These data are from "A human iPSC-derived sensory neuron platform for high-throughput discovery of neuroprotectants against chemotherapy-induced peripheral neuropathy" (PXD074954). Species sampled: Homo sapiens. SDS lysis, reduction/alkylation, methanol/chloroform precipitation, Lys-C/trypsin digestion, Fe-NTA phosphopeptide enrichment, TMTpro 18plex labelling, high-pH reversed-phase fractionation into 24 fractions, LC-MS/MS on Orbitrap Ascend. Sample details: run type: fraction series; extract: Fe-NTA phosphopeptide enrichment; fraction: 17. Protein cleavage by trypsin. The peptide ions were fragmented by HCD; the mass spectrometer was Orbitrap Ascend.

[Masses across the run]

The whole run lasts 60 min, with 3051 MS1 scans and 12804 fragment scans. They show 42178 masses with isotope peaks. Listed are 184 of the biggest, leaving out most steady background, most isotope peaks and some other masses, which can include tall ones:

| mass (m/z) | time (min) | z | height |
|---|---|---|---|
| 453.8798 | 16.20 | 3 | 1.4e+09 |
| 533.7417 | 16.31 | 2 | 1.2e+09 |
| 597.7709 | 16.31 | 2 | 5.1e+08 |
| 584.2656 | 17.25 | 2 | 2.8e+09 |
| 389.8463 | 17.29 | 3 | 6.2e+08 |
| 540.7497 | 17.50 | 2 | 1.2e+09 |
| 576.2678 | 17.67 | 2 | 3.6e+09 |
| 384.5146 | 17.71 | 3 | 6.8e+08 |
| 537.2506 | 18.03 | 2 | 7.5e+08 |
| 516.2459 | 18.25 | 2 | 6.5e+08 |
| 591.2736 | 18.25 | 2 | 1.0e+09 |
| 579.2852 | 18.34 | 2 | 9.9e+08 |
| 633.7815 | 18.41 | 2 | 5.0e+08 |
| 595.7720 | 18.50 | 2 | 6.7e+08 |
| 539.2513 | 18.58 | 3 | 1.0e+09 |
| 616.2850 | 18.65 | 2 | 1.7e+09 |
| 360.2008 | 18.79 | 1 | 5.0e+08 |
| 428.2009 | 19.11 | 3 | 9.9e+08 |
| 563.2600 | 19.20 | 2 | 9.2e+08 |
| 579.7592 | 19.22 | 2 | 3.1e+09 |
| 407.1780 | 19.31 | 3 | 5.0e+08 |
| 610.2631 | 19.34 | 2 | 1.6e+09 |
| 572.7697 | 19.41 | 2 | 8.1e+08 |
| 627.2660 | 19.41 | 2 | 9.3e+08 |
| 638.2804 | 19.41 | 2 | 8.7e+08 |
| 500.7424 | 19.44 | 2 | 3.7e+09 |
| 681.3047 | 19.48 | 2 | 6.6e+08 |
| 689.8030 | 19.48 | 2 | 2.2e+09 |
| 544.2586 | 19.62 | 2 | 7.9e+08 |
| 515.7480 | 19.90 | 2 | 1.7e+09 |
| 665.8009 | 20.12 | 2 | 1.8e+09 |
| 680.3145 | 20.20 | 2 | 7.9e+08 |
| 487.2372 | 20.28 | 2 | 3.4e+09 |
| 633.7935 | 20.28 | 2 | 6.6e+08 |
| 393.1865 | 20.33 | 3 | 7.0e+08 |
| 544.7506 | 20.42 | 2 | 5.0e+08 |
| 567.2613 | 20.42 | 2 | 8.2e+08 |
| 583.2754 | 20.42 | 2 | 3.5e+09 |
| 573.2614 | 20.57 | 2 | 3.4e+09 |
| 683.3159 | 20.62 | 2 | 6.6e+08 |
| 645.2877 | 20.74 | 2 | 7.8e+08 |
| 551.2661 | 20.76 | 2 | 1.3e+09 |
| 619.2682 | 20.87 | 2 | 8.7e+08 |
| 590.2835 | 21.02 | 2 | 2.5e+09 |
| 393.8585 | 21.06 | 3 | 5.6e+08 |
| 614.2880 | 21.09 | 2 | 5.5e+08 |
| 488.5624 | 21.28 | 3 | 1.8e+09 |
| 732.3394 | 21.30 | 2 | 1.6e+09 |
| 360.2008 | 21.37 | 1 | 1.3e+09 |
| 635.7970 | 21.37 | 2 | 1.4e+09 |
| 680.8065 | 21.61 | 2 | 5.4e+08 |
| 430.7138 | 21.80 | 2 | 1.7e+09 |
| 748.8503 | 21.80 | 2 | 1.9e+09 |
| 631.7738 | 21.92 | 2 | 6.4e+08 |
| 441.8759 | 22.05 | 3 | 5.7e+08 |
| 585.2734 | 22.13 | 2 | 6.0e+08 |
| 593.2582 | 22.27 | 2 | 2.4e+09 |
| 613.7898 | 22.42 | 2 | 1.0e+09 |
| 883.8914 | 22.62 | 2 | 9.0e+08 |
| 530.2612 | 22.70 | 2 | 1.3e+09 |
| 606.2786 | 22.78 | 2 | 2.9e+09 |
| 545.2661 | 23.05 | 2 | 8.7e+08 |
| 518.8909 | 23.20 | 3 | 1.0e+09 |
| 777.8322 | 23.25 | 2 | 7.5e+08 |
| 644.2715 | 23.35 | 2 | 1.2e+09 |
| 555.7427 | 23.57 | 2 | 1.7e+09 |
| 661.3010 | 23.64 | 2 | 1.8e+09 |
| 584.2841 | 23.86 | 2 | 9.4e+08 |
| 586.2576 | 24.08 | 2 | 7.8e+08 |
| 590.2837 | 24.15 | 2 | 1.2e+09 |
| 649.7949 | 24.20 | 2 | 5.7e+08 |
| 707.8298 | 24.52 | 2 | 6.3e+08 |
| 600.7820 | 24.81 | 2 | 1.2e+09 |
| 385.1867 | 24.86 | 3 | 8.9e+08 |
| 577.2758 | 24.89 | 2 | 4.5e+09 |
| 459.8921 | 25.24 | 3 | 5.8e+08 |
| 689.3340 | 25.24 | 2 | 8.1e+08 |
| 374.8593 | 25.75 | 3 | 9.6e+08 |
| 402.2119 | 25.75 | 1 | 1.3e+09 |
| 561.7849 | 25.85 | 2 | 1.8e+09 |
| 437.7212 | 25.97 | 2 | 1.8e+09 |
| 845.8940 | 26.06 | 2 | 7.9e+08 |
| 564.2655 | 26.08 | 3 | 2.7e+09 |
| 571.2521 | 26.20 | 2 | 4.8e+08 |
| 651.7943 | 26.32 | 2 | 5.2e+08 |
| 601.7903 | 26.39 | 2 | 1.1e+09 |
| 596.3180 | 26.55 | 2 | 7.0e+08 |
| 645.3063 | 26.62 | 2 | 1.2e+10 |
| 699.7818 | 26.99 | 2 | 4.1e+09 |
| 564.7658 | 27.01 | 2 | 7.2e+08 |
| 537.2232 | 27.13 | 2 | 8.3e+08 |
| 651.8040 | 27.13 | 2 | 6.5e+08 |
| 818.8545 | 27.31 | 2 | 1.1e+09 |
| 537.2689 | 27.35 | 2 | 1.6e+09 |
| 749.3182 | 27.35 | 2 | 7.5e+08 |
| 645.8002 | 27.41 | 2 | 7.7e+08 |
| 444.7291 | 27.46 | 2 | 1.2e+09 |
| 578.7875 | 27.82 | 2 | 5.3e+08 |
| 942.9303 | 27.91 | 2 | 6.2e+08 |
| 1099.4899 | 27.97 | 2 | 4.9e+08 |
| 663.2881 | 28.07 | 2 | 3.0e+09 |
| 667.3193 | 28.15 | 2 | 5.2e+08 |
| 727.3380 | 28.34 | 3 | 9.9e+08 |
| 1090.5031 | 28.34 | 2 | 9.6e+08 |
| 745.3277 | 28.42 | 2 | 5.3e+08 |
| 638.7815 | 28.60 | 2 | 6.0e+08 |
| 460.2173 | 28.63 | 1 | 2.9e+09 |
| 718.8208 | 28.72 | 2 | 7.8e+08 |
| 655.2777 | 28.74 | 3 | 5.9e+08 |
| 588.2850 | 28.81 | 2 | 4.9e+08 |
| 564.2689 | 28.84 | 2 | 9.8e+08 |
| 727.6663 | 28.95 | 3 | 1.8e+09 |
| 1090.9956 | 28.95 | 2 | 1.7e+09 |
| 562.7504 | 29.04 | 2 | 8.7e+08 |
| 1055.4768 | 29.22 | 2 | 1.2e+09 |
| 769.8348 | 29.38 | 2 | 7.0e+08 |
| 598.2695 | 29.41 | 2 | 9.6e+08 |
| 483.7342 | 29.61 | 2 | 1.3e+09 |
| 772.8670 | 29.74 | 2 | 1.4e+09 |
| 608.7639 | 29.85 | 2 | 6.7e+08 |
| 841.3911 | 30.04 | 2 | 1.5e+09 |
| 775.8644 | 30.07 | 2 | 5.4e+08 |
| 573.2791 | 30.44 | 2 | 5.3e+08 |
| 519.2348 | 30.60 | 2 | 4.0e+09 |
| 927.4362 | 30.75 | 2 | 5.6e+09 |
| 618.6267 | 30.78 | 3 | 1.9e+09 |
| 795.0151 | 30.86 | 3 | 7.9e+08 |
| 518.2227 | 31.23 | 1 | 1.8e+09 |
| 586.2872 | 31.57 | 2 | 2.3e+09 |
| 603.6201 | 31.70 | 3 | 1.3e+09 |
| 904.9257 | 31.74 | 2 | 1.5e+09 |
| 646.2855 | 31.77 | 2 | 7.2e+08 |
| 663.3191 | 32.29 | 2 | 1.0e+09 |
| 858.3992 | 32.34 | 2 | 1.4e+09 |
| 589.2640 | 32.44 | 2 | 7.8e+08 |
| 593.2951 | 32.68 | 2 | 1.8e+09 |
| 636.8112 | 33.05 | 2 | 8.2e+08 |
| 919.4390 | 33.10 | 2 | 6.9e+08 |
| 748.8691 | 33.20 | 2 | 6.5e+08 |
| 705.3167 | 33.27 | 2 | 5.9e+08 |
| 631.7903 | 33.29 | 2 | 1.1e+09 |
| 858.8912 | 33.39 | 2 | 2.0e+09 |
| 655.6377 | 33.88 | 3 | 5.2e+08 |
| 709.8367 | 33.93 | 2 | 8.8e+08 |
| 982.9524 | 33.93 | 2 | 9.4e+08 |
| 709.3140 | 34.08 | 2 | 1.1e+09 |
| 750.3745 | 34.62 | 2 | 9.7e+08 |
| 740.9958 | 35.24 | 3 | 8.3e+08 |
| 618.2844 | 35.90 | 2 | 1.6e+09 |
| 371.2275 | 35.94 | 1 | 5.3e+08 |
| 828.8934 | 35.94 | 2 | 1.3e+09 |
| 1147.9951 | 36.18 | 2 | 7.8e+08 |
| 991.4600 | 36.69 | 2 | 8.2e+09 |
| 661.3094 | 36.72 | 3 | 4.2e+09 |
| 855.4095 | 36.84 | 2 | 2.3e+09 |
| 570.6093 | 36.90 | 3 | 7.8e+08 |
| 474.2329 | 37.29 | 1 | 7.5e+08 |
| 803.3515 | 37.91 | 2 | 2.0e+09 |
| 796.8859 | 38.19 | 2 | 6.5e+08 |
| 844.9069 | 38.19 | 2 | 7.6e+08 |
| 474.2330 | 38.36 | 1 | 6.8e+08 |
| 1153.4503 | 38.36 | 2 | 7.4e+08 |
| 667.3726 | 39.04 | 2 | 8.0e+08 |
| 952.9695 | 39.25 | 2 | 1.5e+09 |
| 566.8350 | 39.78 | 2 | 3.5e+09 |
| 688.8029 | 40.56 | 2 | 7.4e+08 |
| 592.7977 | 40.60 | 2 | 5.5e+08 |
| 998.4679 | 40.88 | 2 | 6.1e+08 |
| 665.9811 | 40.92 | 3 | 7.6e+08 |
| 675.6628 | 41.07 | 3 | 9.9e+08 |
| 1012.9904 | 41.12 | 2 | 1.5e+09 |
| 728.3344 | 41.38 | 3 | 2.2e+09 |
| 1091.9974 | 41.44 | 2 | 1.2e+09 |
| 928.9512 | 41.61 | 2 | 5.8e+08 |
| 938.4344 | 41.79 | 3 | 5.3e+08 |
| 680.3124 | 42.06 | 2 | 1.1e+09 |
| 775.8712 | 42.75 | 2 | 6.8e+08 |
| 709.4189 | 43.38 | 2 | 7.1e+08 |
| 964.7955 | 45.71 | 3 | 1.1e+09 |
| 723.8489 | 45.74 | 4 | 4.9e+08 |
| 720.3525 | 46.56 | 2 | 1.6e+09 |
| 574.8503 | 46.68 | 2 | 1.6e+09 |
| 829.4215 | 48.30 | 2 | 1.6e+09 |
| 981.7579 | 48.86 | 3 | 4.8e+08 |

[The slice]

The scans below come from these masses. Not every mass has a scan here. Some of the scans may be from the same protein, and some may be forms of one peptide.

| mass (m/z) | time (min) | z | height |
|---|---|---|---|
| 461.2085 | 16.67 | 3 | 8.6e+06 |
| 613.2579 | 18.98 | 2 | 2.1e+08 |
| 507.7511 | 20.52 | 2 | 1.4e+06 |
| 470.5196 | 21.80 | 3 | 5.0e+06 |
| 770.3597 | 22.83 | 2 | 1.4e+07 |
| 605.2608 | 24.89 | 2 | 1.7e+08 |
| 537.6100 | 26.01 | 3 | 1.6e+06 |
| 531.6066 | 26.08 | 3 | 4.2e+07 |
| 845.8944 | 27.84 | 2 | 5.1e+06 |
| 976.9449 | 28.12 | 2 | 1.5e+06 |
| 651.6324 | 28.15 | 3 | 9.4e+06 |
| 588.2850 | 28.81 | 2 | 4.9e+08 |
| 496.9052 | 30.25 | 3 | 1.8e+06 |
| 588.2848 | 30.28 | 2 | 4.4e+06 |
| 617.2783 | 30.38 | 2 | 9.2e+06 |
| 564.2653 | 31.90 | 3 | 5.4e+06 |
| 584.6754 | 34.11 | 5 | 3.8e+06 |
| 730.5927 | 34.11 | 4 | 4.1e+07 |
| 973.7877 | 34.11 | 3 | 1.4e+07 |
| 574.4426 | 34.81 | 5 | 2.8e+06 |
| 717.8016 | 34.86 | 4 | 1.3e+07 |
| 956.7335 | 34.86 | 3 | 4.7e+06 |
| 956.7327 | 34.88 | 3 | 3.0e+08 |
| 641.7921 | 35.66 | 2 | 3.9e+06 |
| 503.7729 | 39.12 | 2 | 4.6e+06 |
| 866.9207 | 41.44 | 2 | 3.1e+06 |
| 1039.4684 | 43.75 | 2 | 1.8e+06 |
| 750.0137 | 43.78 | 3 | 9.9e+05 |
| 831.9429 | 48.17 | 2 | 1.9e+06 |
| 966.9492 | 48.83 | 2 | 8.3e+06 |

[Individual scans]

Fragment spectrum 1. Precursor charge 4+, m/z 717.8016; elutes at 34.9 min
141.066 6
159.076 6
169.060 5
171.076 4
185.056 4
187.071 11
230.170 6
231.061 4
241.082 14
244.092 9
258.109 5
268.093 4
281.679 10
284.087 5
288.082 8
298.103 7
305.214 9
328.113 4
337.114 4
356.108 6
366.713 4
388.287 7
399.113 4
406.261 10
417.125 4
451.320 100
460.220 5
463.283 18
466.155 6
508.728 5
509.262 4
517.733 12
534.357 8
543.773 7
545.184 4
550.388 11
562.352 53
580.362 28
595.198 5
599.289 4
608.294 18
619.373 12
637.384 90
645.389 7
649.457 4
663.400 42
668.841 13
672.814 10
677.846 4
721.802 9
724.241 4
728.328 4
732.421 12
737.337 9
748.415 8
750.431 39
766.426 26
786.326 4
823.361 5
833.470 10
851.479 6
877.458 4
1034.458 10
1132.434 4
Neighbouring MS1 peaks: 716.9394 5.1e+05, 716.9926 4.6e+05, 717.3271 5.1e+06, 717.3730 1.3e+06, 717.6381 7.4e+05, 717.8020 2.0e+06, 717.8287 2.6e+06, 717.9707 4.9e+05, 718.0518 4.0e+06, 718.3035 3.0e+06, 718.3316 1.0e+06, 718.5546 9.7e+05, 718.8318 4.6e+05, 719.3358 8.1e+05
Proposed peptides:
  [TMTpro]-TGVTSTS[Phospho]DS[Phospho]EEEGDDQEGEK[TMTpro], good
From: PC4 and SFRS1-interacting protein (PSIP1, O75475)
Labelled peaks: internal-EG-CO at 159.076, internal-EG-H2O at 169.060, internal-EG at 187.071, internal-DD at 231.061, internal-DQ at 244.092, internal-QE at 258.109, y2-H2O++ at 281.679, internal-GDD at 288.082, tag ion at 305.214, b1 at 406.261, internal-EGDD at 417.125, y1 at 451.320, b2 at 463.283, a3 at 534.357, b3 at 562.352, y2 at 580.362, y3-H2O at 619.373, y3 at 637.384, b4-H2O at 645.389, b4 at 663.400, b5-H2O at 732.421, y4-H2O at 748.415, b5 at 750.431, y4 at 766.426, b6-H2O at 833.470, b6 at 851.479, y5-NH3 at 877.458

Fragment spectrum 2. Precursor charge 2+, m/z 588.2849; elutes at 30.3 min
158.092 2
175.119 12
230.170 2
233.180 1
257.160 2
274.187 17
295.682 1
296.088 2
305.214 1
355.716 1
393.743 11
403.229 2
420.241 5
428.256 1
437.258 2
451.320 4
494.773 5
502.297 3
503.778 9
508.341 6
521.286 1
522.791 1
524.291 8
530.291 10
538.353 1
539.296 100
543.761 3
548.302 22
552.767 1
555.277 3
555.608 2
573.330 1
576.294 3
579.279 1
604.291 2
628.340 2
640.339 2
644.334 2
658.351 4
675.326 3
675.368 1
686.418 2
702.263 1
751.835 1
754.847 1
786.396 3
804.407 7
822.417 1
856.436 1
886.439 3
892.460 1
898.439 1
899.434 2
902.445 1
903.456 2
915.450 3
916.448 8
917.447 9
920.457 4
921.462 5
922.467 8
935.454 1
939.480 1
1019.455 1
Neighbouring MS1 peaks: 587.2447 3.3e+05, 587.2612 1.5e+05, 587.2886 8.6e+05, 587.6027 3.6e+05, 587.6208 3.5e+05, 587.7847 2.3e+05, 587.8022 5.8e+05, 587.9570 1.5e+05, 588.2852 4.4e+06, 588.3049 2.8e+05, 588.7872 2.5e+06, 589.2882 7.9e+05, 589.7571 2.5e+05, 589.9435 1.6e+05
Proposed peptides:
  [TMTpro]-DSS[Phospho]VEVR, tentative
  [TMTpro]-DS[Phospho]SVEVR, tentative
From: Eukaryotic translation initiation factor 3 subunit D (EIF3D, O15371)
Labelled peaks under the best match: y1-NH3 at 158.092, y1 at 175.119, y2-NH3 at 257.160, y2 at 274.187, tag ion at 305.214, y3 at 403.229, b1 at 420.241, y4 at 502.297, precursor-H3PO4++ at 539.296, b3-H3PO4 at 576.294, precursor-H2O++ at 579.279, y6-H3PO4 at 658.351, b4-H3PO4 at 675.368, b5-H3PO4 at 804.407

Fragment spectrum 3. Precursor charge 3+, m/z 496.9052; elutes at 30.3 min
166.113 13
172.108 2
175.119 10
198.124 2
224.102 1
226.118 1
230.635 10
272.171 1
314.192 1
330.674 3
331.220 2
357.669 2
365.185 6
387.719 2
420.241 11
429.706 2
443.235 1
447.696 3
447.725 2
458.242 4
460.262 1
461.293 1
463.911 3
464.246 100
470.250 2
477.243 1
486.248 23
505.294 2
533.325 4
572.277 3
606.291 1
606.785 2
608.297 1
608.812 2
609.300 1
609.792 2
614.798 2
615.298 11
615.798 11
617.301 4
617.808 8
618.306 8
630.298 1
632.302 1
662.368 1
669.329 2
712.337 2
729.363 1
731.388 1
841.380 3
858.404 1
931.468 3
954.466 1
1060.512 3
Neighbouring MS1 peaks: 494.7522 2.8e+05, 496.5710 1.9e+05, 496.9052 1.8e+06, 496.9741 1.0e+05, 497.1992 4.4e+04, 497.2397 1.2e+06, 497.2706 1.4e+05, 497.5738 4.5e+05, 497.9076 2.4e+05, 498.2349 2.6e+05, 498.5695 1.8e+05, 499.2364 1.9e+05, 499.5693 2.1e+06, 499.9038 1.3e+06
Proposed peptides:
  [TMTpro]-DLES[Phospho]AEERR, firm
From: 26S proteasome non-ATPase regulatory subunit 3 (PSMD3, O43242)
Labelled peaks: y2++ at 166.113, y1 at 175.119, y3++ at 230.635, y2-NH3 at 314.192, y5++ at 330.674, y2 at 331.220, y6-H3PO4++ at 365.185, b1 at 420.241, y7-H3PO4++ at 429.706, y3-NH3 at 443.235, y3 at 460.262, precursor-H3PO4+++ at 464.246, y8-H3PO4++ at 486.248, b2 at 533.325, y4-NH3 at 572.277, b8-H3PO4++ at 608.812, b3 at 662.368, y6-H3PO4 at 729.363, b4-H3PO4 at 731.388, y7-H3PO4 at 858.404, b6-H3PO4 at 931.468, b7-H3PO4 at 1060.512

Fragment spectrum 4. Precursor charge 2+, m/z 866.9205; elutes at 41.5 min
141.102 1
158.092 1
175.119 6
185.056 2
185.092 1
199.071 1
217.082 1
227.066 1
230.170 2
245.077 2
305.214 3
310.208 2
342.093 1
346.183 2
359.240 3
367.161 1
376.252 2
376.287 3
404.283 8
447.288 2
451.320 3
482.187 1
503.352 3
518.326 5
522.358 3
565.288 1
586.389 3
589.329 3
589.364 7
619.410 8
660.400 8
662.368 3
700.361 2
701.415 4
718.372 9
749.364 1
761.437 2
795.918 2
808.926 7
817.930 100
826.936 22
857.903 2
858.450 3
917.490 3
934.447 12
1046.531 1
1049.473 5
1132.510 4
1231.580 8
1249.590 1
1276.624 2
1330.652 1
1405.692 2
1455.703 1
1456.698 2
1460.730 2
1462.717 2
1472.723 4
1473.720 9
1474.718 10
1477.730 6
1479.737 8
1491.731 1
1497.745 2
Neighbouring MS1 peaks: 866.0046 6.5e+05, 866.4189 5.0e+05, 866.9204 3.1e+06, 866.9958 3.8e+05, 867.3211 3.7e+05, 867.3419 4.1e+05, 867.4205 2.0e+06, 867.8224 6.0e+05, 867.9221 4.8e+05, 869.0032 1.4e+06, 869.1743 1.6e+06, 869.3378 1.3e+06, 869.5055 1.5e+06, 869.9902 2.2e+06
Proposed peptides:
  [TMTpro]-VVT[Phospho]DTDETELAR, firm
From: Eukaryotic translation initiation factor 2 subunit 1 (EIF2S1, P05198)
Labelled peaks: y1-NH3 at 158.092, y1 at 175.119, internal-DT-H2O at 199.071, internal-DT at 217.082, internal-DE-H2O at 227.066, internal-DE at 245.077, tag ion at 305.214, y3 at 359.240, a1 at 376.287, b1 at 404.283, b2 at 503.352, b3-H3PO4 at 586.389, y5 at 589.329, y6-H2O at 700.361, b4-H3PO4 at 701.415, y6 at 718.372, precursor-H3PO4++ at 817.930, b6-H3PO4 at 917.490, y8 at 934.447, b7-H3PO4 at 1046.531, y9 at 1049.473, y10-H3PO4 at 1132.510, y11-H3PO4 at 1231.580, b9-H3PO4 at 1276.624, b11-H3PO4 at 1460.730

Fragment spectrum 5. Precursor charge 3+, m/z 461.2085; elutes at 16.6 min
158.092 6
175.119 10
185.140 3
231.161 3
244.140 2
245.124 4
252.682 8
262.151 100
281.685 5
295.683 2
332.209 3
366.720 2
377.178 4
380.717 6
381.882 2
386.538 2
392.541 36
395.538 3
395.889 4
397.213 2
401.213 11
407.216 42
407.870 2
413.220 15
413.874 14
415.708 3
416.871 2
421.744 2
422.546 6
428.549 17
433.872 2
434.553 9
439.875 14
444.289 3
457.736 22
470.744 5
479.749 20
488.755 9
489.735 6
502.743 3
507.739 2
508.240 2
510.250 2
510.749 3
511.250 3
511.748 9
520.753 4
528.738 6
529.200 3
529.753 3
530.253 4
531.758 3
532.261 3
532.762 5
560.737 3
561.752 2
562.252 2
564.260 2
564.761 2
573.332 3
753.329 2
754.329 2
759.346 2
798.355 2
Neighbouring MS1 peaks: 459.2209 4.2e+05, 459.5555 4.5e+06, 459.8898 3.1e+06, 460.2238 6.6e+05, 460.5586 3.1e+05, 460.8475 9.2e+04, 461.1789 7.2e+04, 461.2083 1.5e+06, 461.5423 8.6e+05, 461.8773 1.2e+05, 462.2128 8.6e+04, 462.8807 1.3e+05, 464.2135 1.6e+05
Proposed peptides:
  [TMTpro]-RETS[Phospho]M[Oxidation]DSR, fair
  [TMTpro]-RET[Phospho]SM[Oxidation]DSR, speculative
From: PC4 and SFRS1-interacting protein (PSIP1, O75475)
Labelled peaks under the best match: y1-NH3 at 158.092, y1 at 175.119, b1++ at 231.161, y2-H2O at 244.140, y2-NH3 at 245.124, y2 at 262.151, b2++ at 295.683, y3 at 377.178, b4-H3PO4++ at 380.717, precursor-H3PO4+++ at 428.549, precursor-CH4SO+++ at 439.875, b6-H3PO4++ at 511.748, b6++ at 560.737, b2-NH3 at 573.332

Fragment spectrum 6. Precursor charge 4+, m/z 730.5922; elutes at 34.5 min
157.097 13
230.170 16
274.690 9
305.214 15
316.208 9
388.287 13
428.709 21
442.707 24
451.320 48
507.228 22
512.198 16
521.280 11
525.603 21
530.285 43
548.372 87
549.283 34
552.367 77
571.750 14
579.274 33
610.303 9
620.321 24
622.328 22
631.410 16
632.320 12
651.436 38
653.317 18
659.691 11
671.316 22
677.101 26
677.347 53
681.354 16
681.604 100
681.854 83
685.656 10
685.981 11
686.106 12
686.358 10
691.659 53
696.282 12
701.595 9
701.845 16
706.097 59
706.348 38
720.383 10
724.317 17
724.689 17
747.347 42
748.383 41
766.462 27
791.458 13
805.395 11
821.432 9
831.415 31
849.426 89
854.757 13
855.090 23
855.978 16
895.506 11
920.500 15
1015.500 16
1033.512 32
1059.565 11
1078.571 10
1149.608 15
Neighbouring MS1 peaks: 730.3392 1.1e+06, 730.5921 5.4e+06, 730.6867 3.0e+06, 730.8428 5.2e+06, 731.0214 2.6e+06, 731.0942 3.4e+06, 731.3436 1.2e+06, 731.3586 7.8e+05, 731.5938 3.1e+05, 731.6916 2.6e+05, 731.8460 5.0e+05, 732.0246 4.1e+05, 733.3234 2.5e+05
Proposed peptides:
  [TMTpro]-EDT[Phospho]DHEEK[TMTpro]AS[Phospho]NEDVTK[TMTpro], firm
From: PC4 and SFRS1-interacting protein (PSIP1, O75475)
Labelled peaks: tag ion at 305.214, b5-H3PO4++ at 442.707, y1 at 451.320, b6-H3PO4++ at 507.228, b2 at 549.283, y2 at 552.367, b7-H3PO4++ at 571.750, b3-H3PO4 at 632.320, y3 at 651.436, precursor-H3PO4++++ at 706.097, precursor-H3PO4++++ 13C at 706.348, b4-H3PO4 at 747.347, y4 at 766.462, y9-H3PO4++ at 791.458, y10-H3PO4++ at 855.978, y5 at 895.506, y11-H3PO4++ at 920.500, y7-H3PO4 at 1078.571, y8-H3PO4 at 1149.608

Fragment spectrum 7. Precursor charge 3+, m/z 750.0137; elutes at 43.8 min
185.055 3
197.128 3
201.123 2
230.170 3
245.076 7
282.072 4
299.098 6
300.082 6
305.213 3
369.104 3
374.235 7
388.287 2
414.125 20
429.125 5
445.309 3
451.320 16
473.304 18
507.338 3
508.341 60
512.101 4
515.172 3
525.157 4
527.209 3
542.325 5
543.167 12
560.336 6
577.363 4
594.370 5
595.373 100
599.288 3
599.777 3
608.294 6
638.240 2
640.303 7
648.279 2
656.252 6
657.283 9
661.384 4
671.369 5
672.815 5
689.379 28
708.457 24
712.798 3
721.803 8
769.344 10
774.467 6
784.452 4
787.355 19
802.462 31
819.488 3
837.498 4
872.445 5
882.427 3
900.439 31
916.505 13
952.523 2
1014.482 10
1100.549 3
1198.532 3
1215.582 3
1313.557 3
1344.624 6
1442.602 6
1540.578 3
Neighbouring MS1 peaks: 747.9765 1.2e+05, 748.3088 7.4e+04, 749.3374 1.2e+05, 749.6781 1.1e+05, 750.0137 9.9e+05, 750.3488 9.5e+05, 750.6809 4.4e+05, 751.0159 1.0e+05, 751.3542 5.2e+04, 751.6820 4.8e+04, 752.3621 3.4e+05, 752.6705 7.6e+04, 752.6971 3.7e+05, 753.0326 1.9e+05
Proposed peptides:
  [TMTpro]-S[Phospho]VSEINS[Phospho]DDELSGK[TMTpro], firm
From: TATA element modulatory factor (TMF1, P82094)
Labelled peaks: internal-LS at 201.123, internal-DE at 245.076, tag ion at 305.213, y1 at 451.320, b2-H3PO4 at 473.304, y2 at 508.341, internal-NS[Phospho]DD at 512.101, b3-H3PO4 at 560.336, y3-H2O at 577.363, y3 at 595.373, b3-H2O at 640.303, b4-H3PO4 at 689.379, y4 at 708.457, b4-H2O at 769.344, b4 at 787.355, b5-H3PO4 at 802.462, y5-H2O at 819.488, y5 at 837.498, a5 at 872.445, b5-H2O at 882.427, b5 at 900.439, b6-H3PO4 at 916.505, y6 at 952.523, b6 at 1014.482, b8-H3PO4 at 1198.532, b9-H3PO4 at 1313.557, b10-H3PO4 at 1442.602, b10 at 1540.578

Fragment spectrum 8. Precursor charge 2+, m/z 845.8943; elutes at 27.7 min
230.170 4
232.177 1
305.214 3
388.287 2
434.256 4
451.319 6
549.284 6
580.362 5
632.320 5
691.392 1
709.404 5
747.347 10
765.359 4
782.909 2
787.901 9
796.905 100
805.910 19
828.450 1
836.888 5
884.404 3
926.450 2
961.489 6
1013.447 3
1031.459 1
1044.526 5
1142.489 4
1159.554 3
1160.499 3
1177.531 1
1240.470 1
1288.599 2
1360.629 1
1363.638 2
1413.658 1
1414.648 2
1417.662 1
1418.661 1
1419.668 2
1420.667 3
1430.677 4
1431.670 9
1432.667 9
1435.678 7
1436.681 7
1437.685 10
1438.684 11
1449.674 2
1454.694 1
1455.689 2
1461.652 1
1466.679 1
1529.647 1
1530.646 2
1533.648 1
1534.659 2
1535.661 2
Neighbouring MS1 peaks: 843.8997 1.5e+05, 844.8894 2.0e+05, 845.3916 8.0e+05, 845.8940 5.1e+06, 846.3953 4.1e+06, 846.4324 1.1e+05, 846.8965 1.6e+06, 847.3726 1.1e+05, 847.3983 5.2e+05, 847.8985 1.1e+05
Proposed peptides:
  [TMTpro]-EDT[Phospho]DHEEK[TMTpro], firm
From: PC4 and SFRS1-interacting protein (PSIP1, O75475)
Labelled peaks: tag ion at 305.214, b1 at 434.256, y1 at 451.319, b2 at 549.284, y2 at 580.362, b3-H3PO4 at 632.320, y3-H2O at 691.392, y3 at 709.404, b4-H3PO4 at 747.347, precursor-H3PO4++ at 796.905, y4-H2O at 828.450, precursor-H2O++ at 836.888, b5-H3PO4 at 884.404, y5 at 961.489, b6-H3PO4 at 1013.447, y6-H3PO4 at 1044.526, y7-H3PO4 at 1159.554, b7 at 1240.470

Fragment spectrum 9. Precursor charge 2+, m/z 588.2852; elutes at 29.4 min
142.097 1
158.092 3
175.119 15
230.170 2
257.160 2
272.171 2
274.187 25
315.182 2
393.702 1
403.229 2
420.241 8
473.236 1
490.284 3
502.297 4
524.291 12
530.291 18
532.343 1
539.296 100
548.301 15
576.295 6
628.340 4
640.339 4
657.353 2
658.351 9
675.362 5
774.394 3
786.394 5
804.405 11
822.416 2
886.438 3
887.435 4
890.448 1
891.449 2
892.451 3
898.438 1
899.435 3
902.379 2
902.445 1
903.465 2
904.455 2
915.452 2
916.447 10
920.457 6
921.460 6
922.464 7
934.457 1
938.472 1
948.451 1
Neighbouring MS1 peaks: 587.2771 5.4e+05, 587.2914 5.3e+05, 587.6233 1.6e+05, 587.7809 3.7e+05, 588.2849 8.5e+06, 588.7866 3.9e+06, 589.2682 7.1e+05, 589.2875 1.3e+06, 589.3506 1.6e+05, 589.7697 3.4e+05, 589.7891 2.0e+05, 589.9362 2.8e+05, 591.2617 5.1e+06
Proposed peptides:
  [TMTpro]-DSS[Phospho]VEVR, tentative
  [TMTpro]-DS[Phospho]SVEVR, tentative
From: Eukaryotic translation initiation factor 3 subunit D (EIF3D, O15371)
Labelled peaks under the best match: y1-NH3 at 158.092, y1 at 175.119, y2-NH3 at 257.160, y2 at 274.187, y3 at 403.229, b1 at 420.241, y4 at 502.297, precursor-H3PO4++ at 539.296, b3-H3PO4 at 576.295, y6-H3PO4 at 658.351, b4-H3PO4 at 675.362, b5-H3PO4 at 804.405, b5 at 902.379, b6-H3PO4 at 903.465

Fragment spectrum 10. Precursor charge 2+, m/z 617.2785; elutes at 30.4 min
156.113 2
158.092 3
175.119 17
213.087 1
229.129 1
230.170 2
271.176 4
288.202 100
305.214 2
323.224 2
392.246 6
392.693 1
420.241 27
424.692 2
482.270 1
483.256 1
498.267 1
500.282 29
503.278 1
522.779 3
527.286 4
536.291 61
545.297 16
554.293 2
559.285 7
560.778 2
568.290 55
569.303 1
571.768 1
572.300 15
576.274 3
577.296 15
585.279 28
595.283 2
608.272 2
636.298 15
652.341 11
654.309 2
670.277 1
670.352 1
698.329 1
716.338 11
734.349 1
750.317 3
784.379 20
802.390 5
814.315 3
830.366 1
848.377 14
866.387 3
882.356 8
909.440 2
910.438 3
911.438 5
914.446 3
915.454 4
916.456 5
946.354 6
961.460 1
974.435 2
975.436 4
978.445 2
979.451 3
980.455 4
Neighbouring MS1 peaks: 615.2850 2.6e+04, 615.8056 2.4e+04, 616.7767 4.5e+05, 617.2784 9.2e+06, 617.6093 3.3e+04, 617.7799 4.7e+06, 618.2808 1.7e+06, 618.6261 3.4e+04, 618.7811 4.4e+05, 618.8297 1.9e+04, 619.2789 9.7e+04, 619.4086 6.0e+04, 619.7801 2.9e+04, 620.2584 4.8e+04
Proposed peptides:
  [TMTpro]-DS[Phospho]M[Oxidation]PDLR, tentative
  [TMTpro]-DS[Phospho]M[Oxidation]PDIR, tentative
From: Protein unc-13 homolog B (UNC13B, O14795) (or a close relative)
Labelled peaks under the best match: y1-NH3 at 158.092, y1 at 175.119, internal-PD at 213.087, y2-NH3 at 271.176, y2 at 288.202, tag ion at 305.214, a1 at 392.246, b1 at 420.241, y4-H2O at 482.270, y4-NH3 at 483.256, y4 at 500.282, precursor-H3PO4++ at 568.290, precursor-CH4SO++ at 585.279, precursor-H2O++ at 608.272, b3-H3PO4 at 636.298, b3-CH4SO at 670.277, y6-H3PO4 at 716.338, y6-CH4SO at 750.317, y6 at 814.315, b5-H3PO4 at 848.377, b5-CH4SO at 882.356, b5 at 946.354, b6-H3PO4 at 961.460

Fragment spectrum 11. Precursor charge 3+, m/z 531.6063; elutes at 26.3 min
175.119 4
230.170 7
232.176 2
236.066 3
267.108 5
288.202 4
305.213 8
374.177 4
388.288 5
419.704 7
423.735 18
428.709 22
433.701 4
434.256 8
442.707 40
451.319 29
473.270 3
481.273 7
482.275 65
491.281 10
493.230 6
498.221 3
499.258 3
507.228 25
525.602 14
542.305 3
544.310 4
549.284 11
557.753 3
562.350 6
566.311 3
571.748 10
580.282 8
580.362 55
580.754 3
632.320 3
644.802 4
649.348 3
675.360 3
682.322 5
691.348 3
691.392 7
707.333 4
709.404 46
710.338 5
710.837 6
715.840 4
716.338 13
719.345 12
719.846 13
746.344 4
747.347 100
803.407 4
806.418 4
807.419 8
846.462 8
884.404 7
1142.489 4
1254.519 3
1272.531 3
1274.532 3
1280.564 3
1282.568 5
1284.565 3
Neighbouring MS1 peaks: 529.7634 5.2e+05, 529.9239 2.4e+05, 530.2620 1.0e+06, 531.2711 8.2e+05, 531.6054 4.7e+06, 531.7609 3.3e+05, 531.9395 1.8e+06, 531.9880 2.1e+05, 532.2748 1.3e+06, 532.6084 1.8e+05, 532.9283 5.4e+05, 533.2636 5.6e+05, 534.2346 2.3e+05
Relative to scan 8, this peptide measures about 97.98 Da lighter. The peaks in common include scan 8's b1, b2, y1, y2 and y3. Shifted by that mass: scan 8's b7 to 1142.489.
Proposed peptides:
  [TMTpro]-EDT[Dehydrated]DHEEK[TMTpro], fair
  [TMTpro]-EDTD[Dehydrated]HEEK[TMTpro], speculative
From: PC4 and SFRS1-interacting protein (PSIP1, O75475)
Labelled peaks under the best match: internal-HE at 267.108, tag ion at 305.213, y4++ at 423.735, b5-H2O++ at 433.701, b1 at 434.256, b5++ at 442.707, y1 at 451.319, b6-H2O++ at 498.221, b6++ at 507.228, precursor-H2O+++ at 525.602, b2 at 549.284, y2-H2O at 562.350, b7++ at 571.748, y7++ at 580.282, y2 at 580.362, b3 at 632.320, y3-H2O at 691.392, y3 at 709.404, b4 at 747.347, y4 at 846.462, b5 at 884.404, b7 at 1142.489

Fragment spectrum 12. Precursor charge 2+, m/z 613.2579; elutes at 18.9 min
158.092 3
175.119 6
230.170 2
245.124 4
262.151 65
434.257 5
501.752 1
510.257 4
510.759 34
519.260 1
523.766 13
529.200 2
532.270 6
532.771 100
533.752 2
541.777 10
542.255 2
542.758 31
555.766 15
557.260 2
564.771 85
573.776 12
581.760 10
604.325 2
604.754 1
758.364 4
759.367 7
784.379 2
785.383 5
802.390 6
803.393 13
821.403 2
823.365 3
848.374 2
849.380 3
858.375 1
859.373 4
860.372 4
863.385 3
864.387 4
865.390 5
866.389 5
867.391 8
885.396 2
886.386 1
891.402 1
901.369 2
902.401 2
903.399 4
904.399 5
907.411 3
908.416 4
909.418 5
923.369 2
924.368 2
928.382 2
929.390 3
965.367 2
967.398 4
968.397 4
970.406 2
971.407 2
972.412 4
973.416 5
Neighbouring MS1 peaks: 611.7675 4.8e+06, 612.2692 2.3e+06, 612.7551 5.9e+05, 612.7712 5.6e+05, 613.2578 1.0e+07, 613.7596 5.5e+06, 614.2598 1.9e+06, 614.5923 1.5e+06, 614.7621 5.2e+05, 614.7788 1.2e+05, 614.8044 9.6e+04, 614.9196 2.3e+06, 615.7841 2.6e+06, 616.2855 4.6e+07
Proposed peptides:
  [TMTpro]-ETS[Phospho]M[Oxidation]DSR, tentative
  [TMTpro]-ET[Phospho]SM[Oxidation]DSR, tentative
From: PC4 and SFRS1-interacting protein (PSIP1, O75475)
Labelled peaks under the best match: y1-NH3 at 158.092, y1 at 175.119, y2-NH3 at 245.124, y2 at 262.151, b1 at 434.257, b3-H3PO4 at 604.325, precursor-NH3++ at 604.754, b5-H3PO4 at 866.389

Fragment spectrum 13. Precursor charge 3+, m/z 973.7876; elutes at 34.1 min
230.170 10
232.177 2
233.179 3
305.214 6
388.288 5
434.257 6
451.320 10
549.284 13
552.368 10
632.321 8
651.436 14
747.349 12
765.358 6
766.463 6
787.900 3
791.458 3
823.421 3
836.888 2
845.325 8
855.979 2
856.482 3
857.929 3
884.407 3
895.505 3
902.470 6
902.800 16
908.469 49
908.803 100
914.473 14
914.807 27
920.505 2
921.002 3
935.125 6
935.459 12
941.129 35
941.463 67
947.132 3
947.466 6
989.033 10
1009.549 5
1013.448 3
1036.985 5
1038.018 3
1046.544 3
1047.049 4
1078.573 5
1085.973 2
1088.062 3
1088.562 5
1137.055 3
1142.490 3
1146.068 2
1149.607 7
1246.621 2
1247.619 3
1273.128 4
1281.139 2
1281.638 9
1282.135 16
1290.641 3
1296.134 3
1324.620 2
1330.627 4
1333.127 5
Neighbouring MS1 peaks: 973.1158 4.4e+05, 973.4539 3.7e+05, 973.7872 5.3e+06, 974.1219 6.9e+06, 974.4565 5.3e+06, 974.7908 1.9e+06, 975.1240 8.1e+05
Same neutral mass as scan 6, at another charge and at about the same time. Recurring here: that scan's b2, y1, y2, y3, y4 and y5.
Proposed peptides:
  [TMTpro]-EDT[Phospho]DHEEK[TMTpro]AS[Phospho]NEDVTK[TMTpro], firm
From: PC4 and SFRS1-interacting protein (PSIP1, O75475)
Labelled peaks: tag ion at 305.214, b1 at 434.257, y1 at 451.320, b2 at 549.284, y2 at 552.368, b3-H3PO4 at 632.321, y3 at 651.436, b4-H3PO4 at 747.349, y4 at 766.463, b8-H3PO4++ at 787.900, y9-H3PO4++ at 791.458, b9-H3PO4++ at 823.421, b8++ at 836.888, b4 at 845.325, y10-H3PO4++ at 855.979, y10-H3PO4++ 13C at 856.482, b5-H3PO4 at 884.407, y5 at 895.505, y11-H3PO4++ at 920.505, y11-H3PO4++ 13C at 921.002, precursor-H3PO4+++ at 941.129, precursor-H3PO4+++ 13C at 941.463, y12-H3PO4++ at 989.033, y6 at 1009.549, b6-H3PO4 at 1013.448, y12++ at 1038.018, y13-H3PO4++ at 1046.544, y13-H3PO4++ 13C at 1047.049, y7-H3PO4 at 1078.573, b13-H3PO4++ at 1085.973, y14-H3PO4++ at 1137.055, b7-H3PO4 at 1142.490, y8-H3PO4 at 1149.607

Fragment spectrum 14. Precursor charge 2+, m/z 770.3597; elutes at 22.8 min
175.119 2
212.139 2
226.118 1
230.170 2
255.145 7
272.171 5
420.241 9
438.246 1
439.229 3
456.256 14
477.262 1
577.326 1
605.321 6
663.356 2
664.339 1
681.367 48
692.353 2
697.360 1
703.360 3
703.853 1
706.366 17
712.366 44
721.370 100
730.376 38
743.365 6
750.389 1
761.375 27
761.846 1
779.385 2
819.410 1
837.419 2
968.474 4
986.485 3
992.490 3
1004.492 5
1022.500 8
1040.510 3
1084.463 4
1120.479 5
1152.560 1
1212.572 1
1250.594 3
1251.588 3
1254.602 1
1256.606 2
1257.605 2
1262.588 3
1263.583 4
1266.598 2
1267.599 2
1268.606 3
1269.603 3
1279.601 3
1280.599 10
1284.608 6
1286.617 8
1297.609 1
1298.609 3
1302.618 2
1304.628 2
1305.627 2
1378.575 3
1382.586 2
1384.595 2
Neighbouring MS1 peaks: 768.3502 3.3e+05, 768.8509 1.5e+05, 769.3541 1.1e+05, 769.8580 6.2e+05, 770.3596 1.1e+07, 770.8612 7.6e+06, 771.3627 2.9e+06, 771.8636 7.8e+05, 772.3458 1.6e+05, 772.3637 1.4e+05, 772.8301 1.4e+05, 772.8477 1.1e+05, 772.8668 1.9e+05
Proposed peptides:
  [TMTpro]-DGQSS[Phospho]PQPSPR, firm
From: F-actin-uncapping protein LRRC16A (CARMIL1, Q5VZK9)
Labelled peaks: y1 at 175.119, internal-PQ at 226.118, y2-NH3 at 255.145, y2 at 272.171, b1 at 420.241, y4-H2O at 438.246, y4-NH3 at 439.229, y4 at 456.256, b2 at 477.262, a3 at 577.326, b3 at 605.321, y6-H2O at 663.356, y6-NH3 at 664.339, y6 at 681.367, b4 at 692.353, precursor-H3PO4++ at 721.370, y7-H3PO4 at 750.389, b5-H3PO4 at 761.375, precursor-NH3++ at 761.846, y8-H3PO4 at 837.419, b7-H3PO4 at 986.485, y10-H3PO4 at 1022.500, b7 at 1084.463, y10 at 1120.479

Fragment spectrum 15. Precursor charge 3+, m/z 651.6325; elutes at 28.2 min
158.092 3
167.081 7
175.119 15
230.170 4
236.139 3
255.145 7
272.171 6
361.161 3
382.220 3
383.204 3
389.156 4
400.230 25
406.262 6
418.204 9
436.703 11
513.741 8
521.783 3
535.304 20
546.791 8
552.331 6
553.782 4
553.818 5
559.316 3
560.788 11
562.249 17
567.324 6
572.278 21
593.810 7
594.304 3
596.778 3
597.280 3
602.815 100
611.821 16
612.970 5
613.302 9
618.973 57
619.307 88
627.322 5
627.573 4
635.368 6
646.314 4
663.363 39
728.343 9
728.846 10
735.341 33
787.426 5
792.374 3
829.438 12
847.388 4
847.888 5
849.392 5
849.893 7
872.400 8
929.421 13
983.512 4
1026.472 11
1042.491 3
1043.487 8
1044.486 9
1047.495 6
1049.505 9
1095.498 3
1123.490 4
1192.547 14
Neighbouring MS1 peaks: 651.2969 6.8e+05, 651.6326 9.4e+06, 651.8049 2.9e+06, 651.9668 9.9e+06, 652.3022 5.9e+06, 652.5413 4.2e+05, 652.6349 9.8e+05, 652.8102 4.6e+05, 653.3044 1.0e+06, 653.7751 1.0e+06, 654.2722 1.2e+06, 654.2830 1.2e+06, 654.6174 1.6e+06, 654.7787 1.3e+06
Proposed peptides:
  [TMTpro]-TEQPS[Phospho]PGHYGDQPR, firm
From: Transcription factor SOX-8 (SOX8, P57073)
Labelled peaks: y1-NH3 at 158.092, y1 at 175.119, y2-NH3 at 255.145, y2 at 272.171, y3-H2O at 382.220, y3-NH3 at 383.204, y3 at 400.230, b1 at 406.262, y7++ at 436.703, y9++ at 513.741, b2 at 535.304, b8-H3PO4++ at 560.788, y5 at 572.278, y11-H3PO4++ at 596.778, y11-H3PO4++ 13C at 597.280, precursor-H3PO4+++ at 618.973, precursor-H3PO4+++ 13C at 619.307, a3 at 635.368, b3 at 663.363, b11-H3PO4++ at 728.343, b11-H3PO4++ 13C at 728.846, y6 at 735.341, b12-H3PO4++ at 792.374, b5-H3PO4 at 829.438, y7 at 872.400, y8 at 929.421, b7-H3PO4 at 983.512, y9 at 1026.472, y10-H3PO4 at 1095.498, y11-H3PO4 at 1192.547

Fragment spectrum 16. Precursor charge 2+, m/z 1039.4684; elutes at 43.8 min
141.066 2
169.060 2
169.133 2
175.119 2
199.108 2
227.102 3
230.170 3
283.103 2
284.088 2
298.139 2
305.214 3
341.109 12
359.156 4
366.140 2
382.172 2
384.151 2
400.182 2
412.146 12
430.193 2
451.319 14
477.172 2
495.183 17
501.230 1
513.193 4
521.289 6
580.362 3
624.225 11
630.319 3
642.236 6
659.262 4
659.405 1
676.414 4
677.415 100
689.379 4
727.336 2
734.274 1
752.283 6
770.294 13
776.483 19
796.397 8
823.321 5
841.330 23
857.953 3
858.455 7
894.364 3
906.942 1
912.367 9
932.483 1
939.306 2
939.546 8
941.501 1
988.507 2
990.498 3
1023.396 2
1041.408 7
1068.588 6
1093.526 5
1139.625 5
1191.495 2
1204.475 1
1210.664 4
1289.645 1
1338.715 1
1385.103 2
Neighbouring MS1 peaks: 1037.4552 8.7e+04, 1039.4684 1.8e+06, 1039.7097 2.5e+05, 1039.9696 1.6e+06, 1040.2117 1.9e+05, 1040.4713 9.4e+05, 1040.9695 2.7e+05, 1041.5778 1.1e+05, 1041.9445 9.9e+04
Proposed peptides:
  [Acetyl]-S[Phospho]GDGATEQAAEYVPEK[TMTpro], firm
From: Cleavage stimulation factor subunit 3 (CSTF3, Q12996)
Labelled peaks: b2-H3PO4 at 169.060, internal-PE-CO at 199.108, internal-PE at 227.102, b3-H3PO4 at 284.088, tag ion at 305.214, b4-H3PO4 at 341.109, internal-TEQ at 359.156, internal-EQAA at 400.182, b5-H3PO4 at 412.146, internal-ATEQ at 430.193, y1 at 451.319, b6-H3PO4 at 513.193, y2 at 580.362, b7-H3PO4 at 642.236, y3-H2O at 659.405, y3 at 677.415, b8-H3PO4 at 770.294, y4 at 776.483, b9-H3PO4 at 841.330, b10-H3PO4 at 912.367, b9 at 939.306, y5 at 939.546, b11-H3PO4 at 1041.408, y6 at 1068.588, y7 at 1139.625, b12-H3PO4 at 1204.475, y8 at 1210.664, y9 at 1338.715

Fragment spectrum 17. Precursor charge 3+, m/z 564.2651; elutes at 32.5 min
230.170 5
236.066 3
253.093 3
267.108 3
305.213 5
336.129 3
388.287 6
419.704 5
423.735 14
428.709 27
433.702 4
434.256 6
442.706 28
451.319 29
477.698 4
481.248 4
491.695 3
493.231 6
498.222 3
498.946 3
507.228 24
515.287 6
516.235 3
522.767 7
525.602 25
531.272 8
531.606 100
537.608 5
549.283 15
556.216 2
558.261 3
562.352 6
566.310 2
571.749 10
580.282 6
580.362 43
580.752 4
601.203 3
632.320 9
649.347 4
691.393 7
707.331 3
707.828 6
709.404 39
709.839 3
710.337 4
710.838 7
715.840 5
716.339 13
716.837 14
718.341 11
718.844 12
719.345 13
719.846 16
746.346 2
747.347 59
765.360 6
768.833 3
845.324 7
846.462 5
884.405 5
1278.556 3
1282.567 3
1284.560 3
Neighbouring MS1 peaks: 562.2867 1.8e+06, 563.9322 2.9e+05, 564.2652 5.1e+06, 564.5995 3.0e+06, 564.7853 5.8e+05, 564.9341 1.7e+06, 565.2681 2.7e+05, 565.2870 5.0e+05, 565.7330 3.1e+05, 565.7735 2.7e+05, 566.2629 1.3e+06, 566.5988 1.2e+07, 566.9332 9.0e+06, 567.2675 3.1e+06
Same neutral mass as scan 8, in a different charge state, but 5 min later. The peaks in common include scan 8's b1, b2, y1, y2 and y3.
Proposed peptides:
  [TMTpro]-EDT[Phospho]DHEEK[TMTpro], firm
From: PC4 and SFRS1-interacting protein (PSIP1, O75475)
Labelled peaks: internal-DH at 253.093, internal-HE at 267.108, tag ion at 305.213, y4++ at 423.735, b1 at 434.256, b5-H3PO4++ at 442.706, y1 at 451.319, y5++ at 481.248, b5++ at 491.695, b6-H3PO4++ at 507.228, y6-H3PO4++ at 522.767, b2-H2O at 531.272, precursor-H3PO4+++ at 531.606, b2 at 549.283, b6++ at 556.216, precursor-H2O+++ at 558.261, y2-H2O at 562.352, y7-H3PO4++ at 580.282, y2 at 580.362, b3-H3PO4 at 632.320, y3-H2O at 691.393, y3 at 709.404, b4-H3PO4 at 747.347, b4 at 845.324, y4 at 846.462, b5-H3PO4 at 884.405

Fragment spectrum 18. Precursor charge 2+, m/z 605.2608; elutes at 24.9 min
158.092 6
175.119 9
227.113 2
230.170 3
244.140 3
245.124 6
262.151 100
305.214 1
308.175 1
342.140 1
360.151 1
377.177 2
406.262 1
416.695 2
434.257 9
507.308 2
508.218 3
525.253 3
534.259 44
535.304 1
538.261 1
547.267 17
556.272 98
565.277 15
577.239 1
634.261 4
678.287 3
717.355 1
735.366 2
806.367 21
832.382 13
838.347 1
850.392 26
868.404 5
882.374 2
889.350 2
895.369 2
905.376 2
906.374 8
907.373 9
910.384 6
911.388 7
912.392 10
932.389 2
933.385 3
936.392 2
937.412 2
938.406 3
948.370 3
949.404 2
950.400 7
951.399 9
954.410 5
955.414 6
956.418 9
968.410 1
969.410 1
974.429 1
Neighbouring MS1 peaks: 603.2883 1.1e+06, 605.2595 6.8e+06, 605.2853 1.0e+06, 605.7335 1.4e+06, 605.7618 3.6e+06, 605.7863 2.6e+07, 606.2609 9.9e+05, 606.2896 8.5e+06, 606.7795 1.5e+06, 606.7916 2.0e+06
Proposed peptides:
  [TMTpro]-ETS[Phospho]MDSR, firm
From: PC4 and SFRS1-interacting protein (PSIP1, O75475)
Labelled peaks: y1-NH3 at 158.092, y1 at 175.119, y2-H2O at 244.140, y2-NH3 at 245.124, y2 at 262.151, tag ion at 305.214, y3-NH3 at 360.151, y3 at 377.177, a1 at 406.262, b1 at 434.257, a2 at 507.308, y4 at 508.218, b2 at 535.304, precursor-H3PO4++ at 556.272, y5-H3PO4 at 577.239, y6-H3PO4 at 678.287, b4-H3PO4 at 735.366, b5-H3PO4 at 850.392, b5 at 948.370

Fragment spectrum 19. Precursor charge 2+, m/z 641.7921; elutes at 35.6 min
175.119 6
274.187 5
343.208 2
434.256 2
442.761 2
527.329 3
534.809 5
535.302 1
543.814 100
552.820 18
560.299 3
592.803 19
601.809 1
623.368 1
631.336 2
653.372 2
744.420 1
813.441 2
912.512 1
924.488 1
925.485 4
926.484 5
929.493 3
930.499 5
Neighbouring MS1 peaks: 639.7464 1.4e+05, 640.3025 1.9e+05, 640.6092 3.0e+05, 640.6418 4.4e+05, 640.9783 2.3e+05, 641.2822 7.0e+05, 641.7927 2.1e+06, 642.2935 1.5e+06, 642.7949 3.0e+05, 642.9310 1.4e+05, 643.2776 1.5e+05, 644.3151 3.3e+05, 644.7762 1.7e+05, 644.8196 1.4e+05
Proposed peptides:
  [TMTpro]-EGS[Phospho]ALS[Phospho]VR, firm
From: ATP-sensitive inward rectifier potassium channel 10 (KCNJ10, P78508)
Labelled peaks: y1 at 175.119, y2 at 274.187, y3-H3PO4 at 343.208, b1 at 434.256, y5-H3PO4 at 527.329, b3-H3PO4 at 560.299, precursor-H3PO4++ at 592.803, b4-H3PO4 at 631.336, b5-H3PO4 at 744.420

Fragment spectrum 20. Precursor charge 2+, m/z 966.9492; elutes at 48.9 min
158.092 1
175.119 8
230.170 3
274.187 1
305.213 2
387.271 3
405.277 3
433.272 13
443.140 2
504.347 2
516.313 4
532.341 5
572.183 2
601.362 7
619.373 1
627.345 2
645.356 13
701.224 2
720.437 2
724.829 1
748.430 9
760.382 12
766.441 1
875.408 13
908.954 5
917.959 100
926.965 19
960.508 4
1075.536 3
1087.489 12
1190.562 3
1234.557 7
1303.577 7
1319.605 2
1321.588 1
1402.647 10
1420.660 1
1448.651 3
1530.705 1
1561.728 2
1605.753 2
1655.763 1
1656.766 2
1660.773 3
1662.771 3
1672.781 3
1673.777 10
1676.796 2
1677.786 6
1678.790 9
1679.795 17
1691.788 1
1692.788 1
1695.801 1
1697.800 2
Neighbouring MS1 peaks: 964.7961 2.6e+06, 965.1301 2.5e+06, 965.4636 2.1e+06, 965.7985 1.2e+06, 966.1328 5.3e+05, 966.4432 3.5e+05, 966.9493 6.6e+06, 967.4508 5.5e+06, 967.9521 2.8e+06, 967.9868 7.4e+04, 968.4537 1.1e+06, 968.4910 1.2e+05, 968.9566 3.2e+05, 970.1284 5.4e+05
Proposed peptides:
  [TMTpro]-QVS[Phospho]FPDDDEEIVR, firm
From: Sprouty-related, EVH1 domain-containing protein 2 (SPRED2, Q7Z698)
Labelled peaks: y1-NH3 at 158.092, y1 at 175.119, y2 at 274.187, tag ion at 305.213, y3 at 387.271, a1 at 405.277, b1 at 433.272, internal-PDDD at 443.140, a2 at 504.347, y4 at 516.313, b2 at 532.341, internal-PDDDE at 572.183, b3-H3PO4 at 601.362, y5-H2O at 627.345, y5 at 645.356, internal-PDDDEE at 701.224, b4-H3PO4 at 748.430, y6 at 760.382, y7 at 875.408, precursor-H3PO4++ at 917.959, b6-H3PO4 at 960.508, b7-H3PO4 at 1075.536, y9 at 1087.489, b8-H3PO4 at 1190.562, y10 at 1234.557, y11-H3PO4 at 1303.577, b9-H3PO4 at 1319.605, y12-H3PO4 at 1402.647, b10-H3PO4 at 1448.651, b11-H3PO4 at 1561.728

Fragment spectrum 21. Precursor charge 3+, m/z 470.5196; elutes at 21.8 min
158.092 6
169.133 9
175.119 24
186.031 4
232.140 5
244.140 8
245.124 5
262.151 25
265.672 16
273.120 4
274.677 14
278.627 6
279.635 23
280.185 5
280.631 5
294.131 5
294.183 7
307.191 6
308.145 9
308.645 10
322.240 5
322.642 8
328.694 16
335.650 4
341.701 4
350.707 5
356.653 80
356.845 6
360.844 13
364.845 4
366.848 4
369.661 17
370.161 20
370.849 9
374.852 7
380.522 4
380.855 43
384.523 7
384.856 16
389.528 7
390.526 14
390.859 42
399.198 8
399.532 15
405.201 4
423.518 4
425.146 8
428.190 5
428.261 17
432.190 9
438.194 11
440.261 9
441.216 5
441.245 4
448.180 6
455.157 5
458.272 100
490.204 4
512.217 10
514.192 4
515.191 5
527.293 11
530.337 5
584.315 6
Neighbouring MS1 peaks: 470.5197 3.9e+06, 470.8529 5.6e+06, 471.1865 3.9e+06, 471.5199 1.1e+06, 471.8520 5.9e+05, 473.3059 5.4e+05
Proposed peptides: no peptide assigned

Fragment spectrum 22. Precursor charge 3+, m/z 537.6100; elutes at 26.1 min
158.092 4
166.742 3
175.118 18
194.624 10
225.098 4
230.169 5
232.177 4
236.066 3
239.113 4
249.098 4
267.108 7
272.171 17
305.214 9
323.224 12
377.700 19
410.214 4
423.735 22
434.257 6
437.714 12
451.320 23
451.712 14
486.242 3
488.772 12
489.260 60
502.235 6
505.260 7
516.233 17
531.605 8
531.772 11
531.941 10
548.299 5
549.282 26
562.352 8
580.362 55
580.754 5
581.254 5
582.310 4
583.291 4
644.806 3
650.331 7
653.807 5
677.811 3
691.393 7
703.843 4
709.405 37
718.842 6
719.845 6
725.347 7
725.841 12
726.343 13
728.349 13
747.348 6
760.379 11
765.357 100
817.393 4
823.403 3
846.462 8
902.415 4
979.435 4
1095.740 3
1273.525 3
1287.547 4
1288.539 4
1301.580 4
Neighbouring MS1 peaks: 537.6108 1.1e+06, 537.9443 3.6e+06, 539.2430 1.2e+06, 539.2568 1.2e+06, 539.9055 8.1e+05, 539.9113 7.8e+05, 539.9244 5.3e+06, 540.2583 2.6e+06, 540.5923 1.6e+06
Compared with scan 17, this peptide measures about 79.97 Da lighter. Shared peaks include that scan's b1, b2, y1, y2, y3, y4 and y4++. Moved by the same mass, divided by the ion's charge: that scan's b4 to 765.357, b5++ to 451.712, b6++ to 516.233.
Proposed peptides:
  [TMTpro]-EDTDHEEK[TMTpro], firm
From: PC4 and SFRS1-interacting protein (PSIP1, O75475)
Labelled peaks: internal-HE-CO at 239.113, internal-HE-H2O at 249.098, internal-HE at 267.108, tag ion at 305.214, y4++ at 423.735, b1 at 434.257, y1 at 451.320, b5++ at 451.712, b6++ at 516.233, precursor-H2O+++ at 531.605, y6++ at 531.772, precursor-H2O+++ 13C at 531.941, b2 at 549.282, y2-H2O at 562.352, y2 at 580.362, b7++ at 580.754, b7++ 13C at 581.254, b3 at 650.331, y3-H2O at 691.393, y3 at 709.405, b4-H2O at 747.348, b4 at 765.357, y4 at 846.462, b5 at 902.415

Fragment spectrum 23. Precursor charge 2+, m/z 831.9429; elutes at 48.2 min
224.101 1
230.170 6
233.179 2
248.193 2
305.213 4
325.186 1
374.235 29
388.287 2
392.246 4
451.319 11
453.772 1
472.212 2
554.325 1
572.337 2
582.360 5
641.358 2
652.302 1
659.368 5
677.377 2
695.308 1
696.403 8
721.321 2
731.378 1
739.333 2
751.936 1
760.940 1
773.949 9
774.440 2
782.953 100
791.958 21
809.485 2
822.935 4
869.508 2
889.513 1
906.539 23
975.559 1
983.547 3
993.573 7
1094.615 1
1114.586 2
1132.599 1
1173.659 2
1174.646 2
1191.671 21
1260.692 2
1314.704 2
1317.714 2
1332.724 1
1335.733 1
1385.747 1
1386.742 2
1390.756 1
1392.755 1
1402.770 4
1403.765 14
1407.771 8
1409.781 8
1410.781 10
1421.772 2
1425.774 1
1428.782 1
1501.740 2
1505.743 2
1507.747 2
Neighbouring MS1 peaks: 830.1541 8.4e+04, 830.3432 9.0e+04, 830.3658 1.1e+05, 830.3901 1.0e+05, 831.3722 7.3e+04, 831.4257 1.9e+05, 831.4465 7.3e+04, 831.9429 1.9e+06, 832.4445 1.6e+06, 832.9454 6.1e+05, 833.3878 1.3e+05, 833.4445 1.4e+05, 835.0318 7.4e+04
Proposed peptides:
  [TMTpro]-S[Phospho]PTSPLNMK[TMTpro], firm
From: SWI/SNF-related matrix-associated actin-dependent regulator of chromatin subfamily A member 1 (SMARCA1, P28370)
Labelled peaks: tag ion at 305.213, internal-PLN at 325.186, y1 at 451.319, y5++ at 453.772, b1 at 472.212, b3-H3PO4 at 572.337, y2 at 582.360, b3-H2O at 652.302, b4-H3PO4 at 659.368, y3 at 696.403, b4-H2O at 739.333, precursor-H3PO4++ at 782.953, y4 at 809.485, precursor-H2O++ at 822.935, b6-H3PO4 at 869.508, y5-NH3 at 889.513, y5 at 906.539, y6-H2O at 975.559, b7-H3PO4 at 983.547, y6 at 993.573, y7 at 1094.615, b8-H3PO4 at 1114.586, y8-H2O at 1173.659, y8-NH3 at 1174.646, y8 at 1191.671

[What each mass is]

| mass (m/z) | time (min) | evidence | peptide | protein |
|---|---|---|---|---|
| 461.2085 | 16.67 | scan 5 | [TMTpro]-RETS[Phospho]M[Oxidation]DSR (site uncertain) | PSIP1 |
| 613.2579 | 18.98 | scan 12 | [TMTpro]-ETS[Phospho]M[Oxidation]DSR (site uncertain) | PSIP1 |
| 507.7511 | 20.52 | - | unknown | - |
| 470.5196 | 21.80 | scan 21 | unknown | - |
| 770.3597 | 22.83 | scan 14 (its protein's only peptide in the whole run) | [TMTpro]-DGQSS[Phospho]PQPSPR | CARMIL1 (rests on one peptide) |
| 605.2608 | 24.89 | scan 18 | [TMTpro]-ETS[Phospho]MDSR | PSIP1 |
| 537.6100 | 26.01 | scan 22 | [TMTpro]-EDTDHEEK[TMTpro] | PSIP1 |
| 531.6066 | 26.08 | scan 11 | [TMTpro]-EDT[Dehydrated]DHEEK[TMTpro] (site uncertain) | PSIP1 |
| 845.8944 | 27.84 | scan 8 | [TMTpro]-EDT[Phospho]DHEEK[TMTpro] | PSIP1 |
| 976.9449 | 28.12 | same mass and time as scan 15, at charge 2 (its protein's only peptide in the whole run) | [TMTpro]-TEQPS[Phospho]PGHYGDQPR | SOX8 (rests on one peptide) |
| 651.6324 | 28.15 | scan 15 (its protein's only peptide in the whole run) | [TMTpro]-TEQPS[Phospho]PGHYGDQPR | SOX8 (rests on one peptide) |
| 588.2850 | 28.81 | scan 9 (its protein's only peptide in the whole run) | [TMTpro]-DSS[Phospho]VEVR (site uncertain) | EIF3D (rests on one peptide) |
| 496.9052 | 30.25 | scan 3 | [TMTpro]-DLES[Phospho]AEERR | PSMD3 |
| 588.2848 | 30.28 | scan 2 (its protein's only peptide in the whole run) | [TMTpro]-DSS[Phospho]VEVR (site uncertain) | EIF3D (rests on one peptide) |
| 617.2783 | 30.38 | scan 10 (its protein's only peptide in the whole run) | [TMTpro]-DS[Phospho]M[Oxidation]PDLR (I or L uncertain) | UNC13B (or a close relative) (rests on one peptide) |
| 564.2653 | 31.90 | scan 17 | [TMTpro]-EDT[Phospho]DHEEK[TMTpro] | PSIP1 |
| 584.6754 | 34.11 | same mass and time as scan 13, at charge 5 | [TMTpro]-EDT[Phospho]DHEEK[TMTpro]AS[Phospho]NEDVTK[TMTpro] | PSIP1 |
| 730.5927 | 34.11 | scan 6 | [TMTpro]-EDT[Phospho]DHEEK[TMTpro]AS[Phospho]NEDVTK[TMTpro] | PSIP1 |
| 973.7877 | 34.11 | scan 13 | [TMTpro]-EDT[Phospho]DHEEK[TMTpro]AS[Phospho]NEDVTK[TMTpro] | PSIP1 |
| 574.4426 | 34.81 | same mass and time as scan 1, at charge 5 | [TMTpro]-TGVTSTS[Phospho]DS[Phospho]EEEGDDQEGEK[TMTpro] | PSIP1 |
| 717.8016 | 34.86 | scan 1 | [TMTpro]-TGVTSTS[Phospho]DS[Phospho]EEEGDDQEGEK[TMTpro] | PSIP1 |
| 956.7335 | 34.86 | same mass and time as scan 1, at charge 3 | [TMTpro]-TGVTSTS[Phospho]DS[Phospho]EEEGDDQEGEK[TMTpro] | PSIP1 |
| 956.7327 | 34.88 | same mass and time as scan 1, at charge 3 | [TMTpro]-TGVTSTS[Phospho]DS[Phospho]EEEGDDQEGEK[TMTpro] | PSIP1 |
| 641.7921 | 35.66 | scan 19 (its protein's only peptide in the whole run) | [TMTpro]-EGS[Phospho]ALS[Phospho]VR | KCNJ10 (rests on one peptide) |
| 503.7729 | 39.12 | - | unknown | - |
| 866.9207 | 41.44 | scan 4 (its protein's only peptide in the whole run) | [TMTpro]-VVT[Phospho]DTDETELAR | EIF2S1 (rests on one peptide) |
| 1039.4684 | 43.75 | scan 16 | [Acetyl]-S[Phospho]GDGATEQAAEYVPEK[TMTpro] | CSTF3 |
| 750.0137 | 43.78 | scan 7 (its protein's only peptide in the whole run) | [TMTpro]-S[Phospho]VSEINS[Phospho]DDELSGK[TMTpro] | TMF1 (rests on one peptide) |
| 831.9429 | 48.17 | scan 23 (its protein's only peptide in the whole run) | [TMTpro]-S[Phospho]PTSPLNMK[TMTpro] | SMARCA1 (rests on one peptide) |
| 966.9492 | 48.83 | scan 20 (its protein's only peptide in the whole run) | [TMTpro]-QVS[Phospho]FPDDDEEIVR | SPRED2 (rests on one peptide) |

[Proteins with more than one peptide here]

- Scans 1, 5, 6, 8, 11, 12, 13, 17, 18 and 22: 5 peptides of PC4 and SFRS1-interacting protein (PSIP1, O75475). These scans cover residues 120-135, 267-286 and 344-351 of its 530 residues.